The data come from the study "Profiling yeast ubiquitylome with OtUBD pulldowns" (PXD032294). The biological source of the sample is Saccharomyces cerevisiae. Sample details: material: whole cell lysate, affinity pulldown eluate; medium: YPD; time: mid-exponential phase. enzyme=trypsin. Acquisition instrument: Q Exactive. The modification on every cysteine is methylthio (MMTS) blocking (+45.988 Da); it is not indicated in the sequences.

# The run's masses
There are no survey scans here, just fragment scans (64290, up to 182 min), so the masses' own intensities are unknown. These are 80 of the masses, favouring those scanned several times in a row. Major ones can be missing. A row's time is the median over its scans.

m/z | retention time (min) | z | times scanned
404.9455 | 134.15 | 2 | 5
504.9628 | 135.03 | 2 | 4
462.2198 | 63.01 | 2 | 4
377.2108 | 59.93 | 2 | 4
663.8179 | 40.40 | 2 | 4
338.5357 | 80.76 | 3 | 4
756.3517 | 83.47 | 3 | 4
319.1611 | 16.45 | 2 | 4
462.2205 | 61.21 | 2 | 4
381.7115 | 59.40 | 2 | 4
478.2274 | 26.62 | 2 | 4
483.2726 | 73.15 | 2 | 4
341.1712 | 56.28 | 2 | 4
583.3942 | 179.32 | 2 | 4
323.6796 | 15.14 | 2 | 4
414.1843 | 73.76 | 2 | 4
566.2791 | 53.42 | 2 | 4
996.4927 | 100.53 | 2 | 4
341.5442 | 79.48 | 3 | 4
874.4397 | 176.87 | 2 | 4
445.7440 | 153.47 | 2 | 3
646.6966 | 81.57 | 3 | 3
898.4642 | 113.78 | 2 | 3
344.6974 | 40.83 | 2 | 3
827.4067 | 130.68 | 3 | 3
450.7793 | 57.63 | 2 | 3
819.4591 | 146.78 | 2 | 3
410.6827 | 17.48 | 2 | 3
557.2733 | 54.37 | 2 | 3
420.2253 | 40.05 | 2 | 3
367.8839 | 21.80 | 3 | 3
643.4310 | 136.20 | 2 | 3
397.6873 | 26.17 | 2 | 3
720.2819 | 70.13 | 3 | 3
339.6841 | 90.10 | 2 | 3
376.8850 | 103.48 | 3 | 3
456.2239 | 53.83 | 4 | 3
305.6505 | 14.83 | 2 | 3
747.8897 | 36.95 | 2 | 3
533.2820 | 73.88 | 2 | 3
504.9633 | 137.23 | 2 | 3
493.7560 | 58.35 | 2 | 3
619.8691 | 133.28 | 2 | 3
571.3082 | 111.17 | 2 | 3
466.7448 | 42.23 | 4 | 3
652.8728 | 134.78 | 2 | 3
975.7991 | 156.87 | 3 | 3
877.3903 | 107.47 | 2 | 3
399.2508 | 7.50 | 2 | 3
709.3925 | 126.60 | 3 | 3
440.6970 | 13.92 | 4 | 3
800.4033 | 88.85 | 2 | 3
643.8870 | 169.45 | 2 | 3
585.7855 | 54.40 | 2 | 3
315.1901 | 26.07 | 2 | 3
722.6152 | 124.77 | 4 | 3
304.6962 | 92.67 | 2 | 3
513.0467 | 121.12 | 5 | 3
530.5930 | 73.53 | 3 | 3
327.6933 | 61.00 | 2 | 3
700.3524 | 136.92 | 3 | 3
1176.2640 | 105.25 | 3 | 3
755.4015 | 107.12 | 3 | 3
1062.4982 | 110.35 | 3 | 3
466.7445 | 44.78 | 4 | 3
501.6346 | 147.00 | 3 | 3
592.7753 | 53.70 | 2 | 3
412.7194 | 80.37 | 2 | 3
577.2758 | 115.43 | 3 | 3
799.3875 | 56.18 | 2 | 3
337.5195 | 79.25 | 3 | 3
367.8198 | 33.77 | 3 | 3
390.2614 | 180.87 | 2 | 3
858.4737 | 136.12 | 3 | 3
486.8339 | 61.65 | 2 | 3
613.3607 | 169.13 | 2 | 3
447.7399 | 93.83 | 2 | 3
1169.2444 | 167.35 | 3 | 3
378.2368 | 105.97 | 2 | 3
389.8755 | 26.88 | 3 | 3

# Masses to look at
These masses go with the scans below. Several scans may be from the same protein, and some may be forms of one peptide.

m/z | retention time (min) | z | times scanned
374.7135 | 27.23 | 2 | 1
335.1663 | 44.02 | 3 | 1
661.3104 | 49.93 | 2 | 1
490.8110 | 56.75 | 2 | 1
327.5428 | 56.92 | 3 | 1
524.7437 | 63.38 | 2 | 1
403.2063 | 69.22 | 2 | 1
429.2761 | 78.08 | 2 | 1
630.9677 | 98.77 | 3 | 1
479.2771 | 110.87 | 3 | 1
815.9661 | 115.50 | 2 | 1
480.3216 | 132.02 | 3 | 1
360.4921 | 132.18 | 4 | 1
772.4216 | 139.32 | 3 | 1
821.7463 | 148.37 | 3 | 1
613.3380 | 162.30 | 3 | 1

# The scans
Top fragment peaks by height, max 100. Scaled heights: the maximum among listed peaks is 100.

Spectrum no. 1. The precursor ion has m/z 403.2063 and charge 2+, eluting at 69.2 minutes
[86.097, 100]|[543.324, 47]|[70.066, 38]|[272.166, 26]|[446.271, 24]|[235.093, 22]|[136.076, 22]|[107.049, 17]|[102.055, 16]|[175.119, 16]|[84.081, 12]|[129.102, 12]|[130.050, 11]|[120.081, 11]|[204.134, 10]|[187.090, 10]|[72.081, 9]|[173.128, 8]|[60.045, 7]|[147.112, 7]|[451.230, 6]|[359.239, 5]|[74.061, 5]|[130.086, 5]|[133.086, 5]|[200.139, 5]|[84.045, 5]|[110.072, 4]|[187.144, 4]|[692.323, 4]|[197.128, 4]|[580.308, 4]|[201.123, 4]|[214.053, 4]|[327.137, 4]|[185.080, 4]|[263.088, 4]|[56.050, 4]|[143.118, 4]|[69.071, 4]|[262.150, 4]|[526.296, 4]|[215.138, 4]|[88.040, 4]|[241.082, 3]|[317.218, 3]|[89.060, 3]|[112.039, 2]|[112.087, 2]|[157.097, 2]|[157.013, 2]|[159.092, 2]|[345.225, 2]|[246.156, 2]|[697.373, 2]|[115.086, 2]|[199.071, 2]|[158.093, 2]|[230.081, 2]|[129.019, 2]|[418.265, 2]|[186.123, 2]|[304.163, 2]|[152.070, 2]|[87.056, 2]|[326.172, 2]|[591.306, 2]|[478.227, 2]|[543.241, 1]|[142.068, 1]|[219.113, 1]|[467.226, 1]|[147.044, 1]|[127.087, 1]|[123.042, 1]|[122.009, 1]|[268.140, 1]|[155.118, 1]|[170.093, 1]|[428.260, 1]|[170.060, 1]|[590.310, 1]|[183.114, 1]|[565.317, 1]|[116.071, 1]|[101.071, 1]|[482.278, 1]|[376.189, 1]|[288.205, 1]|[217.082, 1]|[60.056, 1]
Ion assignments: 86.097 (L/I immonium), 543.324 (y5), 70.066 (P immonium), 272.166 (y5^2), 446.271 (y4), 235.093 (a2), 175.119 (y1), 173.128 (internal SL-CO), 60.045 (S immonium), 359.239 (y3), 692.323 (y6), 201.123 (internal SL), 263.088 (b2), 526.296 (y5-NH3), 112.087 (R-NH3 immonium), 246.156 (y2), 158.093 (y1-NH3), 428.260 (y4-H2O), 183.114 (internal SL-H2O)
Candidate peptides:
- ICPSLAR | 0.99
Source protein: Phosphate system positive regulatory protein PHO81 (PHO81, P17442)

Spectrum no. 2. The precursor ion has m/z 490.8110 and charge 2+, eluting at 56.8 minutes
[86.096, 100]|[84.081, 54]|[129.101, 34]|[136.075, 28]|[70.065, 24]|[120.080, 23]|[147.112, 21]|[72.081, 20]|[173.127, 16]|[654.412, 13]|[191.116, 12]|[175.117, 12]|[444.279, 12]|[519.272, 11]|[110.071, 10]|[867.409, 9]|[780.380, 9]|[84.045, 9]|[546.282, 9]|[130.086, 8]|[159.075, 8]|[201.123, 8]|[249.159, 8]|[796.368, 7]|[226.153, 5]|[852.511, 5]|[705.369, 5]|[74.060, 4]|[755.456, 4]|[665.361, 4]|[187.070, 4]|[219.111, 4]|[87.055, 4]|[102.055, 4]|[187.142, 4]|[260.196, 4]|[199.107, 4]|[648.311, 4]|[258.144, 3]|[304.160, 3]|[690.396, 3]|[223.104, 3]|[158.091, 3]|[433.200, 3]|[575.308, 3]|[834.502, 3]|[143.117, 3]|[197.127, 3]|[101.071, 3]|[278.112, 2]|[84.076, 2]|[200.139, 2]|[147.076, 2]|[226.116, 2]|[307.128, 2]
Ion assignments: 86.096 (L/I immonium), 84.081 (K-NH3 immonium), 129.101 (y1-H2O), 70.065 (P immonium), 147.112 (y1), 654.412 (y6), 444.279 (y4), 130.086 (y1-NH3), 226.153 (b2), 852.511 (y8), 74.060 (T immonium), 755.456 (y7), 260.196 (y2), 834.502 (b8)
Candidate peptides:
- KPTPLPSLK | 0.99
Source protein: Protein SCP160 (SCP160, P06105)

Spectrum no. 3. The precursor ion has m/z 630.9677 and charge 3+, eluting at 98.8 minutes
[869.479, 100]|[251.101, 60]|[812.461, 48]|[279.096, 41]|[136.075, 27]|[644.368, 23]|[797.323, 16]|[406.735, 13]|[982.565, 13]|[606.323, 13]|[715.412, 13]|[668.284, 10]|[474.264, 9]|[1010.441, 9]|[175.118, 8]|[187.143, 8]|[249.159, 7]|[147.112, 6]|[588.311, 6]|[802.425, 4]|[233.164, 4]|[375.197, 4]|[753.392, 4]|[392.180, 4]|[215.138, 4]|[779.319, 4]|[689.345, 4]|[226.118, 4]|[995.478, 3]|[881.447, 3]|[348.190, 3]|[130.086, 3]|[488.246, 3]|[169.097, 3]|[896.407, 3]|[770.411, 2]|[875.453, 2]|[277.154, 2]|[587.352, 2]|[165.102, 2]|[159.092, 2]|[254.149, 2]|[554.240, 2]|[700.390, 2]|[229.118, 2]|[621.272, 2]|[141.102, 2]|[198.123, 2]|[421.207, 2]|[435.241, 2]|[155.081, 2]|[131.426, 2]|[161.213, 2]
Ion assignments: 136.075 (Y immonium), 797.323 (y6), 606.323 (b5), 668.284 (y5), 1010.441 (y8), 147.112 (y1), 588.311 (b5-H2O), 753.392 (b6), 779.319 (y6-H2O), 995.478 (b8), 881.447 (b7), 348.190 (internal SLF), 130.086 (y1-NH3), 896.407 (y7), 554.240 (y4), 421.207 (y3-H2O)
Candidate peptides:
- KYNSLFQNVENDYEK | 0.99
Source protein: Protein transport protein TIP20 (TIP20, P33891)
Probably mixed in: DYIGPAGLVAER [z=2] - 175.118 (y1), 279.096 (b2), 375.197 (y3), 392.180 (b3), 474.264 (y4), 587.352 (y5), 644.368 (y6), 715.412 (y7), 812.461 (y8), 869.479 (y9), 982.565 (y10)

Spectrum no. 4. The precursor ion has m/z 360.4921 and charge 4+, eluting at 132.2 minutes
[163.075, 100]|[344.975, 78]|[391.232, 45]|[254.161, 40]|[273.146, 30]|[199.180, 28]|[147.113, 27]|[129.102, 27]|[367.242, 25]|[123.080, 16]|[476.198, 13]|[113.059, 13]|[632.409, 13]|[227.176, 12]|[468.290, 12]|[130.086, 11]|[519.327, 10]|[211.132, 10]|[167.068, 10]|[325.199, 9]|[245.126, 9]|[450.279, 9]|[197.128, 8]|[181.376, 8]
Ion assignments: 391.232 (y3), 254.161 (b2), 147.113 (y1), 129.102 (y1-H2O), 367.242 (b3), 632.409 (y5), 468.290 (b4), 130.086 (y1-NH3), 519.327 (y4), 450.279 (b4-H2O)
Candidate peptides:
- RPLTLLLLKPFK | 0.99
Source protein: Endoplasmic reticulum transmembrane protein 3 (YET3, Q07451)

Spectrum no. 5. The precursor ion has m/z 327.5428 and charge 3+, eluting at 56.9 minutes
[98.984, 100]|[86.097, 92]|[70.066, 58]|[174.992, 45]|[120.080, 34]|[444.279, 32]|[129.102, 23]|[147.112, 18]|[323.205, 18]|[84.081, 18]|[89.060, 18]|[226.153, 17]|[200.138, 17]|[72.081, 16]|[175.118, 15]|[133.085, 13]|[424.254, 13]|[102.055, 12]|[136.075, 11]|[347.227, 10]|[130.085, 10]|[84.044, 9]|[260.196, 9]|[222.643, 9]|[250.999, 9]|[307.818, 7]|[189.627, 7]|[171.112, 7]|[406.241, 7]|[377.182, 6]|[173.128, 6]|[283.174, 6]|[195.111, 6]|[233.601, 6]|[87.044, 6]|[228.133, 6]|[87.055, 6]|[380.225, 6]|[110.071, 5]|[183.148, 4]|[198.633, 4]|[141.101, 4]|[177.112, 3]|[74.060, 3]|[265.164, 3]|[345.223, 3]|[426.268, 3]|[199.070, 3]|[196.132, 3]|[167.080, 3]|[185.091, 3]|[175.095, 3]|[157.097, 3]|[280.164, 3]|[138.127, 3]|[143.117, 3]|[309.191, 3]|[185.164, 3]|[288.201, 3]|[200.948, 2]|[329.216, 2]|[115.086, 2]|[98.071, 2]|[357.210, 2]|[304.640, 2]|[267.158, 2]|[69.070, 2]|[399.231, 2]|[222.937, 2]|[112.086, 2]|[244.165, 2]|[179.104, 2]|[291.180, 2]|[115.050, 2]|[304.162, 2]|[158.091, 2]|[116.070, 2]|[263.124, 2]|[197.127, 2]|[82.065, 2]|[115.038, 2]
Same neutral mass as scan 2, at another charge and at about the same time. Shared peaks include that scan's b2, y1, y2 and y4.
Ion assignments: 86.097 (L/I immonium), 70.066 (P immonium), 444.279 (y4), 129.102 (y1-H2O), 147.112 (y1), 84.081 (K-NH3 immonium), 226.153 (b2), 424.254 (b4), 347.227 (y3), 130.085 (y1-NH3), 260.196 (y2), 222.643 (y4^2), 406.241 (b4-H2O), 74.060 (y1^2), 426.268 (y4-H2O), 309.191 (b3-H2O), 329.216 (y3-H2O)
Candidate peptides:
- KPTPLPSLK | 0.99
Source protein: Protein SCP160 (SCP160, P06105)

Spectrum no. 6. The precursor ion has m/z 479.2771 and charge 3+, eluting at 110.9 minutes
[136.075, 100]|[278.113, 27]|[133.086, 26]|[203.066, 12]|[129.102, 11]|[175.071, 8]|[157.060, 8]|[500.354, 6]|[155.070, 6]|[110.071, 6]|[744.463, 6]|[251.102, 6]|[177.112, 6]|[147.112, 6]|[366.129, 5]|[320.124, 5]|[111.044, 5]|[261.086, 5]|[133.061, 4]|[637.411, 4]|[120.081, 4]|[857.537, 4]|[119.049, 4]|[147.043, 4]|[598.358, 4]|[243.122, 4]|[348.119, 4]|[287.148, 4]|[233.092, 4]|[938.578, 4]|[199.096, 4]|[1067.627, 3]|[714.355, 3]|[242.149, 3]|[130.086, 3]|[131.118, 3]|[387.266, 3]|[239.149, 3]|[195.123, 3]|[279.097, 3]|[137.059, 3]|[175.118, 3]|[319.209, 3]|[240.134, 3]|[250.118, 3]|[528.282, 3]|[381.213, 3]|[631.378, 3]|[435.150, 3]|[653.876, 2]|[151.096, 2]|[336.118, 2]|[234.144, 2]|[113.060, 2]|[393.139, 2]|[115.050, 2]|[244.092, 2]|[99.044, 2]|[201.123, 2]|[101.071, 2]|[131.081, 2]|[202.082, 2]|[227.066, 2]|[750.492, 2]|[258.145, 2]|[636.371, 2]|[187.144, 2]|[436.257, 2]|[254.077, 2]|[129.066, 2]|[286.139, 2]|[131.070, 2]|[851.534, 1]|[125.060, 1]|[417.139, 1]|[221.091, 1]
Ion assignments: 136.075 (Y immonium), 129.102 (y1-H2O), 744.463 (y6), 147.112 (y1), 857.537 (y7), 598.358 (y10-H2O^2), 130.086 (y1-NH3), 195.123 (y3^2), 631.378 (y5), 336.118 (b3), 101.071 (Q immonium), 258.145 (y2-H2O), 286.139 (internal GDL), 221.091 (b2)
Candidate peptides:
- YGDLQILNKLEK selected as M+2 | 0.75
Source protein: Protein transport protein TIP20 (TIP20, P33891), if the peptide is right

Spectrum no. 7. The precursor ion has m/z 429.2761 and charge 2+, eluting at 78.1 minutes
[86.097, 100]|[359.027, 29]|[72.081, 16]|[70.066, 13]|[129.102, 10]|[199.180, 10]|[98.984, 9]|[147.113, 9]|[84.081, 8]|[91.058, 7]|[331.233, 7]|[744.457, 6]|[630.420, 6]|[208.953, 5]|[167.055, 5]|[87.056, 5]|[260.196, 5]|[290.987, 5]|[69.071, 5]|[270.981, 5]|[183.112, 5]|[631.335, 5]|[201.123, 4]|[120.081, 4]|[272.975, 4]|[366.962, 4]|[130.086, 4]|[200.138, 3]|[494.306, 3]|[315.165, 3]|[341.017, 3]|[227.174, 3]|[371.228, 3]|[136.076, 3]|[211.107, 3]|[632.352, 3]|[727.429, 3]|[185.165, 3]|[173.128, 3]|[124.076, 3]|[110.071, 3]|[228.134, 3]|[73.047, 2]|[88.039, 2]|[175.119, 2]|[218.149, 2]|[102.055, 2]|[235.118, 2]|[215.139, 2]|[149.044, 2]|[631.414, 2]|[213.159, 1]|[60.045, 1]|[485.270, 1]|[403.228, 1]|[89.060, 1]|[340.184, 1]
Ion assignments: 86.097 (L/I immonium), 72.081 (V immonium), 129.102 (y1-H2O), 147.113 (y1), 84.081 (K-NH3 immonium), 331.233 (y3), 744.457 (y7), 630.420 (y6), 87.056 (N immonium), 260.196 (y2), 183.112 (internal SL-H2O), 201.123 (internal SL), 130.086 (y1-NH3), 200.138 (a2), 315.165 (b3), 371.228 (internal SLVA), 211.107 (b2-NH3), 727.429 (y7-NH3), 185.165 (internal LV-CO), 173.128 (internal SL-CO), 228.134 (b2), 213.159 (internal LV), 60.045 (S immonium)
Candidate peptides:
- INSLVALK | 0.99
Source protein: Antagonist of mitotic exit network protein 1 (AMN1, P38285)

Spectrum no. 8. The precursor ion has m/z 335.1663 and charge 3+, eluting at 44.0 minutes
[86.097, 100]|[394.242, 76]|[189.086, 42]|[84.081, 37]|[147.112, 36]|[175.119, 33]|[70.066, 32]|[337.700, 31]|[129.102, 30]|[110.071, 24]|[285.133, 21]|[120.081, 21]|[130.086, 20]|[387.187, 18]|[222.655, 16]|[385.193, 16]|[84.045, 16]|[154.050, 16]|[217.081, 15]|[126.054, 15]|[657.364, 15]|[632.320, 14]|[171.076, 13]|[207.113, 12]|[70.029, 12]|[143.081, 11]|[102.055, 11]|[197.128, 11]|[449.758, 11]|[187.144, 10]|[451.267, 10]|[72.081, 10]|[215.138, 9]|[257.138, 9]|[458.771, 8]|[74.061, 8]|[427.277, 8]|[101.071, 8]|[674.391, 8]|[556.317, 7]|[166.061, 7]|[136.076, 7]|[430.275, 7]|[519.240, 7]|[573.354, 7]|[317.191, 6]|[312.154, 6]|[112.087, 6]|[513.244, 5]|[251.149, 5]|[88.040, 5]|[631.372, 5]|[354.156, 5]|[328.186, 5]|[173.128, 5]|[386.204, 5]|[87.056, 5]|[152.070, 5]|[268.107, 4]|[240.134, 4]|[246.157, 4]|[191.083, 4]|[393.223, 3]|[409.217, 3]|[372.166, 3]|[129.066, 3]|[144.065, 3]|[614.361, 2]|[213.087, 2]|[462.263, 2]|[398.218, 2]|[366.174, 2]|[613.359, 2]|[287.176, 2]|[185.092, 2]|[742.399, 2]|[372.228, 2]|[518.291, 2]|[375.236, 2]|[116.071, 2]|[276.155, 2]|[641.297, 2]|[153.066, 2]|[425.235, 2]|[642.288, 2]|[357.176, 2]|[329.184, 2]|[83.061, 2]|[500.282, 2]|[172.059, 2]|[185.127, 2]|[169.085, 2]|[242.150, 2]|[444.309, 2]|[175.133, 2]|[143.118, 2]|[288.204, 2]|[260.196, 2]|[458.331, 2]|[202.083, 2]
Ion assignments: 86.097 (L/I immonium), 84.081 (K-NH3 immonium), 147.112 (y1), 129.102 (y1-H2O), 110.071 (H immonium), 120.081 (F immonium), 130.086 (y1-NH3), 387.187 (y3-NH3), 385.193 (y6^2), 84.045 (E-H2O immonium), 632.320 (y5), 207.113 (a2), 102.055 (E immonium), 74.061 (y1^2), 101.071 (Q immonium), 519.240 (y4), 513.244 (internal FHLD), 88.040 (D immonium), 354.156 (b3-H2O), 386.204 (y3-H2O), 372.166 (b3), 398.218 (internal FHL), 366.174 (internal HLD), 276.155 (y2), 357.176 (internal LDQ)
Candidate peptides:
- SFHLDQEK | 0.99
Source protein: Probable metalloreductase AIM14 (AIM14, P53109)

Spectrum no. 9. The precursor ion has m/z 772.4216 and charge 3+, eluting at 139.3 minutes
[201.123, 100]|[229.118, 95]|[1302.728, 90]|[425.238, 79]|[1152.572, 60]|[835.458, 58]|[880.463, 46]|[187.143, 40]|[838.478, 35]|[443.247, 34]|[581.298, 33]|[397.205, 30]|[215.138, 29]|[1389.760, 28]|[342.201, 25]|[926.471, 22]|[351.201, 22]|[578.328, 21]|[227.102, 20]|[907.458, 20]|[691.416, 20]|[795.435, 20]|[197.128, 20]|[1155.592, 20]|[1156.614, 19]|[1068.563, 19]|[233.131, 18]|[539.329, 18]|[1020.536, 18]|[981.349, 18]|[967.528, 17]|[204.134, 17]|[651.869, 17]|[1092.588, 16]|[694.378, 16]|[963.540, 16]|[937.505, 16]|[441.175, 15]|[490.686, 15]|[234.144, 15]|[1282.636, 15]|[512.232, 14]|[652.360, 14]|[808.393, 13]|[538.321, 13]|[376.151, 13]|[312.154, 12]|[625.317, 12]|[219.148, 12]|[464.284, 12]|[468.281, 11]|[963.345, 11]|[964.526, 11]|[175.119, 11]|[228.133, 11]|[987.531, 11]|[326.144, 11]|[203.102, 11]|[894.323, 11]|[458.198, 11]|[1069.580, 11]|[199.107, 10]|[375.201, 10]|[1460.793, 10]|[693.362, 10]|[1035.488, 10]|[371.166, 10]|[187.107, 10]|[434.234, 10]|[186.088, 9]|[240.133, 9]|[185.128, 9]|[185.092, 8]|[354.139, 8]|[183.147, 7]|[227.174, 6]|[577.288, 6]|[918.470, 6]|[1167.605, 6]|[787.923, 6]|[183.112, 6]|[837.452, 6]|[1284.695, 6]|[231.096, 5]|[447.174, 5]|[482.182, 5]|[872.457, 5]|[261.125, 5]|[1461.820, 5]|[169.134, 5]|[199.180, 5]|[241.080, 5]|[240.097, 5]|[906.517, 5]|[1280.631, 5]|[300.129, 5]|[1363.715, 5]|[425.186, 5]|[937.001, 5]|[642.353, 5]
Ion assignments: 201.123 (a2), 229.118 (b2), 1302.728 (y11), 425.238 (b4-H2O), 835.458 (y7), 880.463 (y17^2), 187.143 (internal LT-CO), 443.247 (b4), 397.205 (y3), 215.138 (internal LT), 1389.760 (y12), 342.201 (b3), 197.128 (internal LT-H2O), 651.869 (y11^2), 1092.588 (y9), 963.540 (y8), 234.144 (y2), 512.232 (y4), 652.360 (b7-H2O), 538.321 (b5-H2O), 625.317 (y5), 468.281 (internal PIEK), 228.133 (internal IGG), 987.531 (y19^2), 199.107 (y3^2), 1460.793 (y13), 186.088 (internal AN), 185.092 (internal SP), 227.174 (internal LL), 787.923 (y14^2), 837.452 (b9-H2O), 199.180 (internal LL-CO), 300.129 (internal GGAN), 937.001 (y18^2)
Candidate peptides:
- DLLTIGGANASPIEKPILDYSK | 0.99
Source protein: Phosphate system positive regulatory protein PHO81 (PHO81, P17442)

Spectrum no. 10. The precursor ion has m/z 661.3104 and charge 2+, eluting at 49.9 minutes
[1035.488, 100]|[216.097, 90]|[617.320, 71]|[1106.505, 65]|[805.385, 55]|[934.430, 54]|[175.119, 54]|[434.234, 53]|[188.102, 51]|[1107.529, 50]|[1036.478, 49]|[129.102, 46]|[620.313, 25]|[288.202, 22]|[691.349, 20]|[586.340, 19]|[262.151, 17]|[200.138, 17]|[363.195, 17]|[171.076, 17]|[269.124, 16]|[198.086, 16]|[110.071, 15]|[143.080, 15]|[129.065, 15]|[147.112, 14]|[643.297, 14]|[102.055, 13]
Ion assignments: 1035.488 (y9), 216.097 (b2), 1106.505 (y10), 805.385 (y7), 934.430 (y8), 175.119 (y1), 434.234 (y4), 188.102 (a2), 620.313 (y5), 691.349 (y6), 262.151 (y2), 363.195 (y3), 269.124 (b3-H2O), 198.086 (b2-H2O), 102.055 (E immonium)
Candidate peptides:
- NTATENAWATSR | 0.99
Source protein: Antagonist of mitotic exit network protein 1 (AMN1, P38285)

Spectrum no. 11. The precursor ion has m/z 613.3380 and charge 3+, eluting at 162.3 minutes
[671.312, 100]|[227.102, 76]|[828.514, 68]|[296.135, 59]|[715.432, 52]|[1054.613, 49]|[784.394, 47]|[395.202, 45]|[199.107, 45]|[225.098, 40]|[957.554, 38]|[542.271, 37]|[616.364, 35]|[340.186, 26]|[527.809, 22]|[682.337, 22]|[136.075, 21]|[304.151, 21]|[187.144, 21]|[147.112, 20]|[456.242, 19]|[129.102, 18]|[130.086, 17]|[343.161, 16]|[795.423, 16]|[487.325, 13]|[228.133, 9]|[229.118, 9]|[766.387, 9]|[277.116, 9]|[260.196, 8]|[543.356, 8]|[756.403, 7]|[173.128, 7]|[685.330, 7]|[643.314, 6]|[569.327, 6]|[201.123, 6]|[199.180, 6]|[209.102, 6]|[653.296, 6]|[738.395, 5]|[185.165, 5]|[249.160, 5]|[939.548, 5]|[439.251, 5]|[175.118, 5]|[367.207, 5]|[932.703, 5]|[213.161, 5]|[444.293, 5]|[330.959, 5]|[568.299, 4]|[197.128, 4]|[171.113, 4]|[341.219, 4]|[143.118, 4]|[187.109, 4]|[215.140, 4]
Ion assignments: 671.312 (b6), 227.102 (internal PE), 828.514 (y7), 296.135 (b3), 715.432 (y6), 1054.613 (y9), 784.394 (b7), 395.202 (b4), 199.107 (internal PE-CO), 225.098 (b2), 957.554 (y8), 542.271 (b5), 616.364 (y5), 340.186 (internal EIP), 527.809 (y9^2), 682.337 (internal PEIVEN), 187.144 (y3^2), 147.112 (y1), 456.242 (internal IVEN), 129.102 (y1-H2O), 130.086 (y1-NH3), 343.161 (internal VEN), 487.325 (y4), 228.133 (internal NI), 229.118 (internal VE), 766.387 (b7-H2O), 277.116 (internal FE), 260.196 (y2), 756.403 (a7), 643.314 (a6), 201.123 (internal VE-CO), 209.102 (internal HA), 653.296 (b6-H2O), 185.165 (internal IV-CO), 939.548 (y8-H2O), 439.251 (internal PEIV), 367.207 (a4), 213.161 (internal IV), 568.299 (internal PEIVE), 171.113 (internal AV), 341.219 (internal NII), 143.118 (internal AV-CO)
Candidate peptides:
- SHAVFEIPEIVENIIK | 0.99
Source protein: Antagonist of mitotic exit network protein 1 (AMN1, P38285)

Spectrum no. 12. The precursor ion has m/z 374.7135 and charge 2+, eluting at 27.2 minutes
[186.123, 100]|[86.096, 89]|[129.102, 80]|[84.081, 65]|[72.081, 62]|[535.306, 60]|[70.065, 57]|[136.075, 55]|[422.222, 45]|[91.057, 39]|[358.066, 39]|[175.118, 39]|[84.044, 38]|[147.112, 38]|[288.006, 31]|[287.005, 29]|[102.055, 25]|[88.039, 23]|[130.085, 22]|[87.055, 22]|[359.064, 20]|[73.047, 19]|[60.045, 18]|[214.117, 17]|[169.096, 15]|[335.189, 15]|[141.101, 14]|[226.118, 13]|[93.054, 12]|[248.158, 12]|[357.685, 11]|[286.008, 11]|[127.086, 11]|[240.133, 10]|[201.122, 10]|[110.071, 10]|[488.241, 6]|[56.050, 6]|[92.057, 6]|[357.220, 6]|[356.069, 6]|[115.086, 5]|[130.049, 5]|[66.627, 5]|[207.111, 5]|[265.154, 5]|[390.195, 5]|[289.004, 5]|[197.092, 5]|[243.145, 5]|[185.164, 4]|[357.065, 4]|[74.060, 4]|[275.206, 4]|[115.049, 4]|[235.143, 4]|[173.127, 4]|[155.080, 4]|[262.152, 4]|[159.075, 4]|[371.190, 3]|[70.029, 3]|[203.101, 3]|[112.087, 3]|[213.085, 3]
Ion assignments: 186.123 (a2), 86.096 (L/I immonium), 129.102 (y1-H2O), 84.081 (K-NH3 immonium), 72.081 (V immonium), 535.306 (y5), 422.222 (y4), 147.112 (y1), 130.085 (y1-NH3), 87.055 (a1), 60.045 (S immonium), 214.117 (b2), 335.189 (y3), 248.158 (y2), 197.092 (b2-NH3), 74.060 (T immonium), 203.101 (y4-NH3^2)
Candidate peptides:
- NVISSTK | 0.99
Source protein: Phosphate system positive regulatory protein PHO81 (PHO81, P17442)

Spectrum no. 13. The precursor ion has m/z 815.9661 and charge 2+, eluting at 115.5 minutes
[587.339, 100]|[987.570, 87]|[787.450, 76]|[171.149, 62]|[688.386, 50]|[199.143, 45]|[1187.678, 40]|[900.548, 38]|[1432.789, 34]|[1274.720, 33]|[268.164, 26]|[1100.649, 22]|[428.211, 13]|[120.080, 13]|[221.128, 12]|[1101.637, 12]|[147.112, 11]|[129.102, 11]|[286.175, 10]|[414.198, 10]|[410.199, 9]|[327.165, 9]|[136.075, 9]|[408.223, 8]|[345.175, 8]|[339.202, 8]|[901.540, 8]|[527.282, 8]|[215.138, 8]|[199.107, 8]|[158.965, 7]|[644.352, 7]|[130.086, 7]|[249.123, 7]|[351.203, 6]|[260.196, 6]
Ion assignments: 587.339 (y5), 987.570 (y9), 787.450 (y7), 171.149 (a2), 688.386 (y6), 199.143 (b2), 1187.678 (y11), 900.548 (y8), 1432.789 (y14), 1274.720 (y12), 268.164 (b3-H2O), 1100.649 (y10), 147.112 (y1), 129.102 (y1-H2O), 286.175 (b3), 345.175 (internal VSAS), 339.202 (b4-H2O), 199.107 (internal TP), 644.352 (b7), 130.086 (y1-NH3), 260.196 (y2)
Candidate peptides:
- VVSASSLSIVTPTEIK | 0.99
Source protein: Antagonist of mitotic exit network protein 1 (AMN1, P38285)

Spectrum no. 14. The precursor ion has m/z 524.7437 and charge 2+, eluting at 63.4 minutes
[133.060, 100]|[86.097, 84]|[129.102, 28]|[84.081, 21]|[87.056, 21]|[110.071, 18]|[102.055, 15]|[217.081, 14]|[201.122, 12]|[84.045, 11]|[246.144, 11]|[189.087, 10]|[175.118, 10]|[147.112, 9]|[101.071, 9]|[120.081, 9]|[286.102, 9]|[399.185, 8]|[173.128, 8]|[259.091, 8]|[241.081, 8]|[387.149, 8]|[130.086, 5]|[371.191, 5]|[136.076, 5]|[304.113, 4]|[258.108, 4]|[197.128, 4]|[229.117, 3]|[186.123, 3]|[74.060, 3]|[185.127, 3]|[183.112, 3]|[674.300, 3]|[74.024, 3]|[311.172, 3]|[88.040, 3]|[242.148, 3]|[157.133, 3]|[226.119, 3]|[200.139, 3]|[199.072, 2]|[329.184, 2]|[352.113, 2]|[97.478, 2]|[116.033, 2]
Ion assignments: 133.060 (y1), 86.097 (L/I immonium), 87.056 (N immonium), 102.055 (E immonium), 217.081 (b2), 201.122 (internal SL), 84.045 (E-H2O immonium), 246.144 (y2), 189.087 (a2), 101.071 (Q immonium), 286.102 (b3-H2O), 399.185 (b4-H2O), 173.128 (internal SL-CO), 259.091 (internal EE), 241.081 (internal EE-H2O), 387.149 (internal QEE), 371.191 (internal LQE), 304.113 (b3), 258.108 (internal QE), 229.117 (y2-NH3), 183.112 (internal SL-H2O), 674.300 (b6), 311.172 (internal SLQ-H2O), 242.148 (internal LQ), 199.072 (b2-H2O), 329.184 (internal SLQ), 116.033 (y1-NH3)
Candidate peptides:
- SESLQEEIN | 0.99
Source protein: Endoplasmic reticulum transmembrane protein 3 (YET3, Q07451)

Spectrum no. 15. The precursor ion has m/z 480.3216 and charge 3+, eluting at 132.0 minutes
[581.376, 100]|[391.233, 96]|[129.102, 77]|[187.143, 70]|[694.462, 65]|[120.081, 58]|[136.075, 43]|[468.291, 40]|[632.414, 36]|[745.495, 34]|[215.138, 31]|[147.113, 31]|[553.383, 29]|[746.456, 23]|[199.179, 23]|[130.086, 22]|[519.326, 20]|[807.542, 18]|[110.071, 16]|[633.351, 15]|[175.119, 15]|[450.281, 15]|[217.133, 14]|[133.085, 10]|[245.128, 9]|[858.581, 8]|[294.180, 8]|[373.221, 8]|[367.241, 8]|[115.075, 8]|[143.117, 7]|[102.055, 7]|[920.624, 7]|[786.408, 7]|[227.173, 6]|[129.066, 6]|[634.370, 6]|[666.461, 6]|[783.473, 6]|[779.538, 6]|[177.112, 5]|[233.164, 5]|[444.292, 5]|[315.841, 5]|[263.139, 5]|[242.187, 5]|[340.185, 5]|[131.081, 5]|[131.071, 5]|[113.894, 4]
The same neutral mass as scan 4, in a different charge state and at about the same time. Recurring here: scan 4's b3, b4, y1, y3, y4 and y5.
Ion assignments: 581.376 (b5), 391.233 (y3), 129.102 (y1-H2O), 187.143 (internal LT-CO), 694.462 (b6), 120.081 (F immonium), 468.291 (b4), 632.414 (y5), 745.495 (y6), 215.138 (internal LT), 147.113 (y1), 553.383 (a5), 199.179 (internal LL-CO), 130.086 (y1-NH3), 519.326 (y4), 807.542 (b7), 175.119 (b3-H2O^2), 450.281 (b4-H2O), 217.133 (internal PF-CO), 245.128 (internal PF), 858.581 (y7), 294.180 (y2), 373.221 (y3-H2O), 367.241 (b3), 920.624 (b8), 227.173 (internal LL), 666.461 (a6), 242.187 (internal LK)
Candidate peptides:
- RPLTLLLLKPFK | 0.99
Source protein: Endoplasmic reticulum transmembrane protein 3 (YET3, Q07451)

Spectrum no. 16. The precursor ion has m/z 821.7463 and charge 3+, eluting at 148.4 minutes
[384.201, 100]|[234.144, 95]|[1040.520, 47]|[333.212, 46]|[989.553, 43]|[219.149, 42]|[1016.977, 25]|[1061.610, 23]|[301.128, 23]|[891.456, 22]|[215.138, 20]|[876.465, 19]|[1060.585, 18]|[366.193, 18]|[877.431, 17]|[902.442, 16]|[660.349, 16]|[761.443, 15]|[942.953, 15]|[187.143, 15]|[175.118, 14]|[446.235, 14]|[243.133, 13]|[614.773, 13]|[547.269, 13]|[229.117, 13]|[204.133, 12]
Ion assignments: 384.201 (b3), 234.144 (y2), 1040.520 (y18^2), 333.212 (y3), 989.553 (y9), 219.149 (a2), 301.128 (internal HY), 215.138 (internal IE-CO), 876.465 (y8), 1060.585 (y10), 366.193 (b3-H2O), 902.442 (y16^2), 660.349 (b5), 761.443 (y7), 942.953 (b16-H2O^2), 243.133 (internal IE), 547.269 (b4), 229.117 (internal ID)
Candidate peptides:
- FVHYLNETFDHAIDSIEVVSK | 0.90
Source protein: DNA polymerase delta catalytic subunit (POL3, P15436)

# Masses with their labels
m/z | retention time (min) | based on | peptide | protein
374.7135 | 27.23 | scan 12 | NVISSTK | PHO81
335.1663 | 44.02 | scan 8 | SFHLDQEK | AIM14
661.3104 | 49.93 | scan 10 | NTATENAWATSR | AMN1
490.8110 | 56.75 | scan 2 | KPTPLPSLK | SCP160
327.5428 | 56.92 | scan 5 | KPTPLPSLK | SCP160
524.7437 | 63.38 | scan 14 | SESLQEEIN | YET3
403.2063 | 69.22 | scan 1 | ICPSLAR | PHO81
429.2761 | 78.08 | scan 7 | INSLVALK | AMN1
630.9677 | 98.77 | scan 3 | KYNSLFQNVENDYEK | TIP20
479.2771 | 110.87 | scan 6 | YGDLQILNKLEK selected as M+2 (uncertain) | TIP20, if the peptide is right
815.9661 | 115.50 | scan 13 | VVSASSLSIVTPTEIK | AMN1
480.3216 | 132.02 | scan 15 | RPLTLLLLKPFK | YET3
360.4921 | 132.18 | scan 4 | RPLTLLLLKPFK | YET3
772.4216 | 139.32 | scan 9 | DLLTIGGANASPIEKPILDYSK | PHO81
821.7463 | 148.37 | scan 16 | FVHYLNETFDHAIDSIEVVSK | POL3
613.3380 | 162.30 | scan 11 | SHAVFEIPEIVENIIK | AMN1

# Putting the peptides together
- Scans 1, 9 and 12: 3 peptides of Phosphate system positive regulatory protein PHO81 (PHO81, P17442). These scans cover residues 477-505 and 1130-1136 of its 1178 residues.
- Scans 4, 14 and 15: 2 peptides of Endoplasmic reticulum transmembrane protein 3 (YET3, Q07451). These scans cover residues 32-43 and 195-203 of its 203 residues.
- Scans 7, 10, 11 and 13: 4 peptides of Antagonist of mitotic exit network protein 1 (AMN1, P38285). These scans cover residues 113-140, 163-178 and 525-532 of its 549 residues.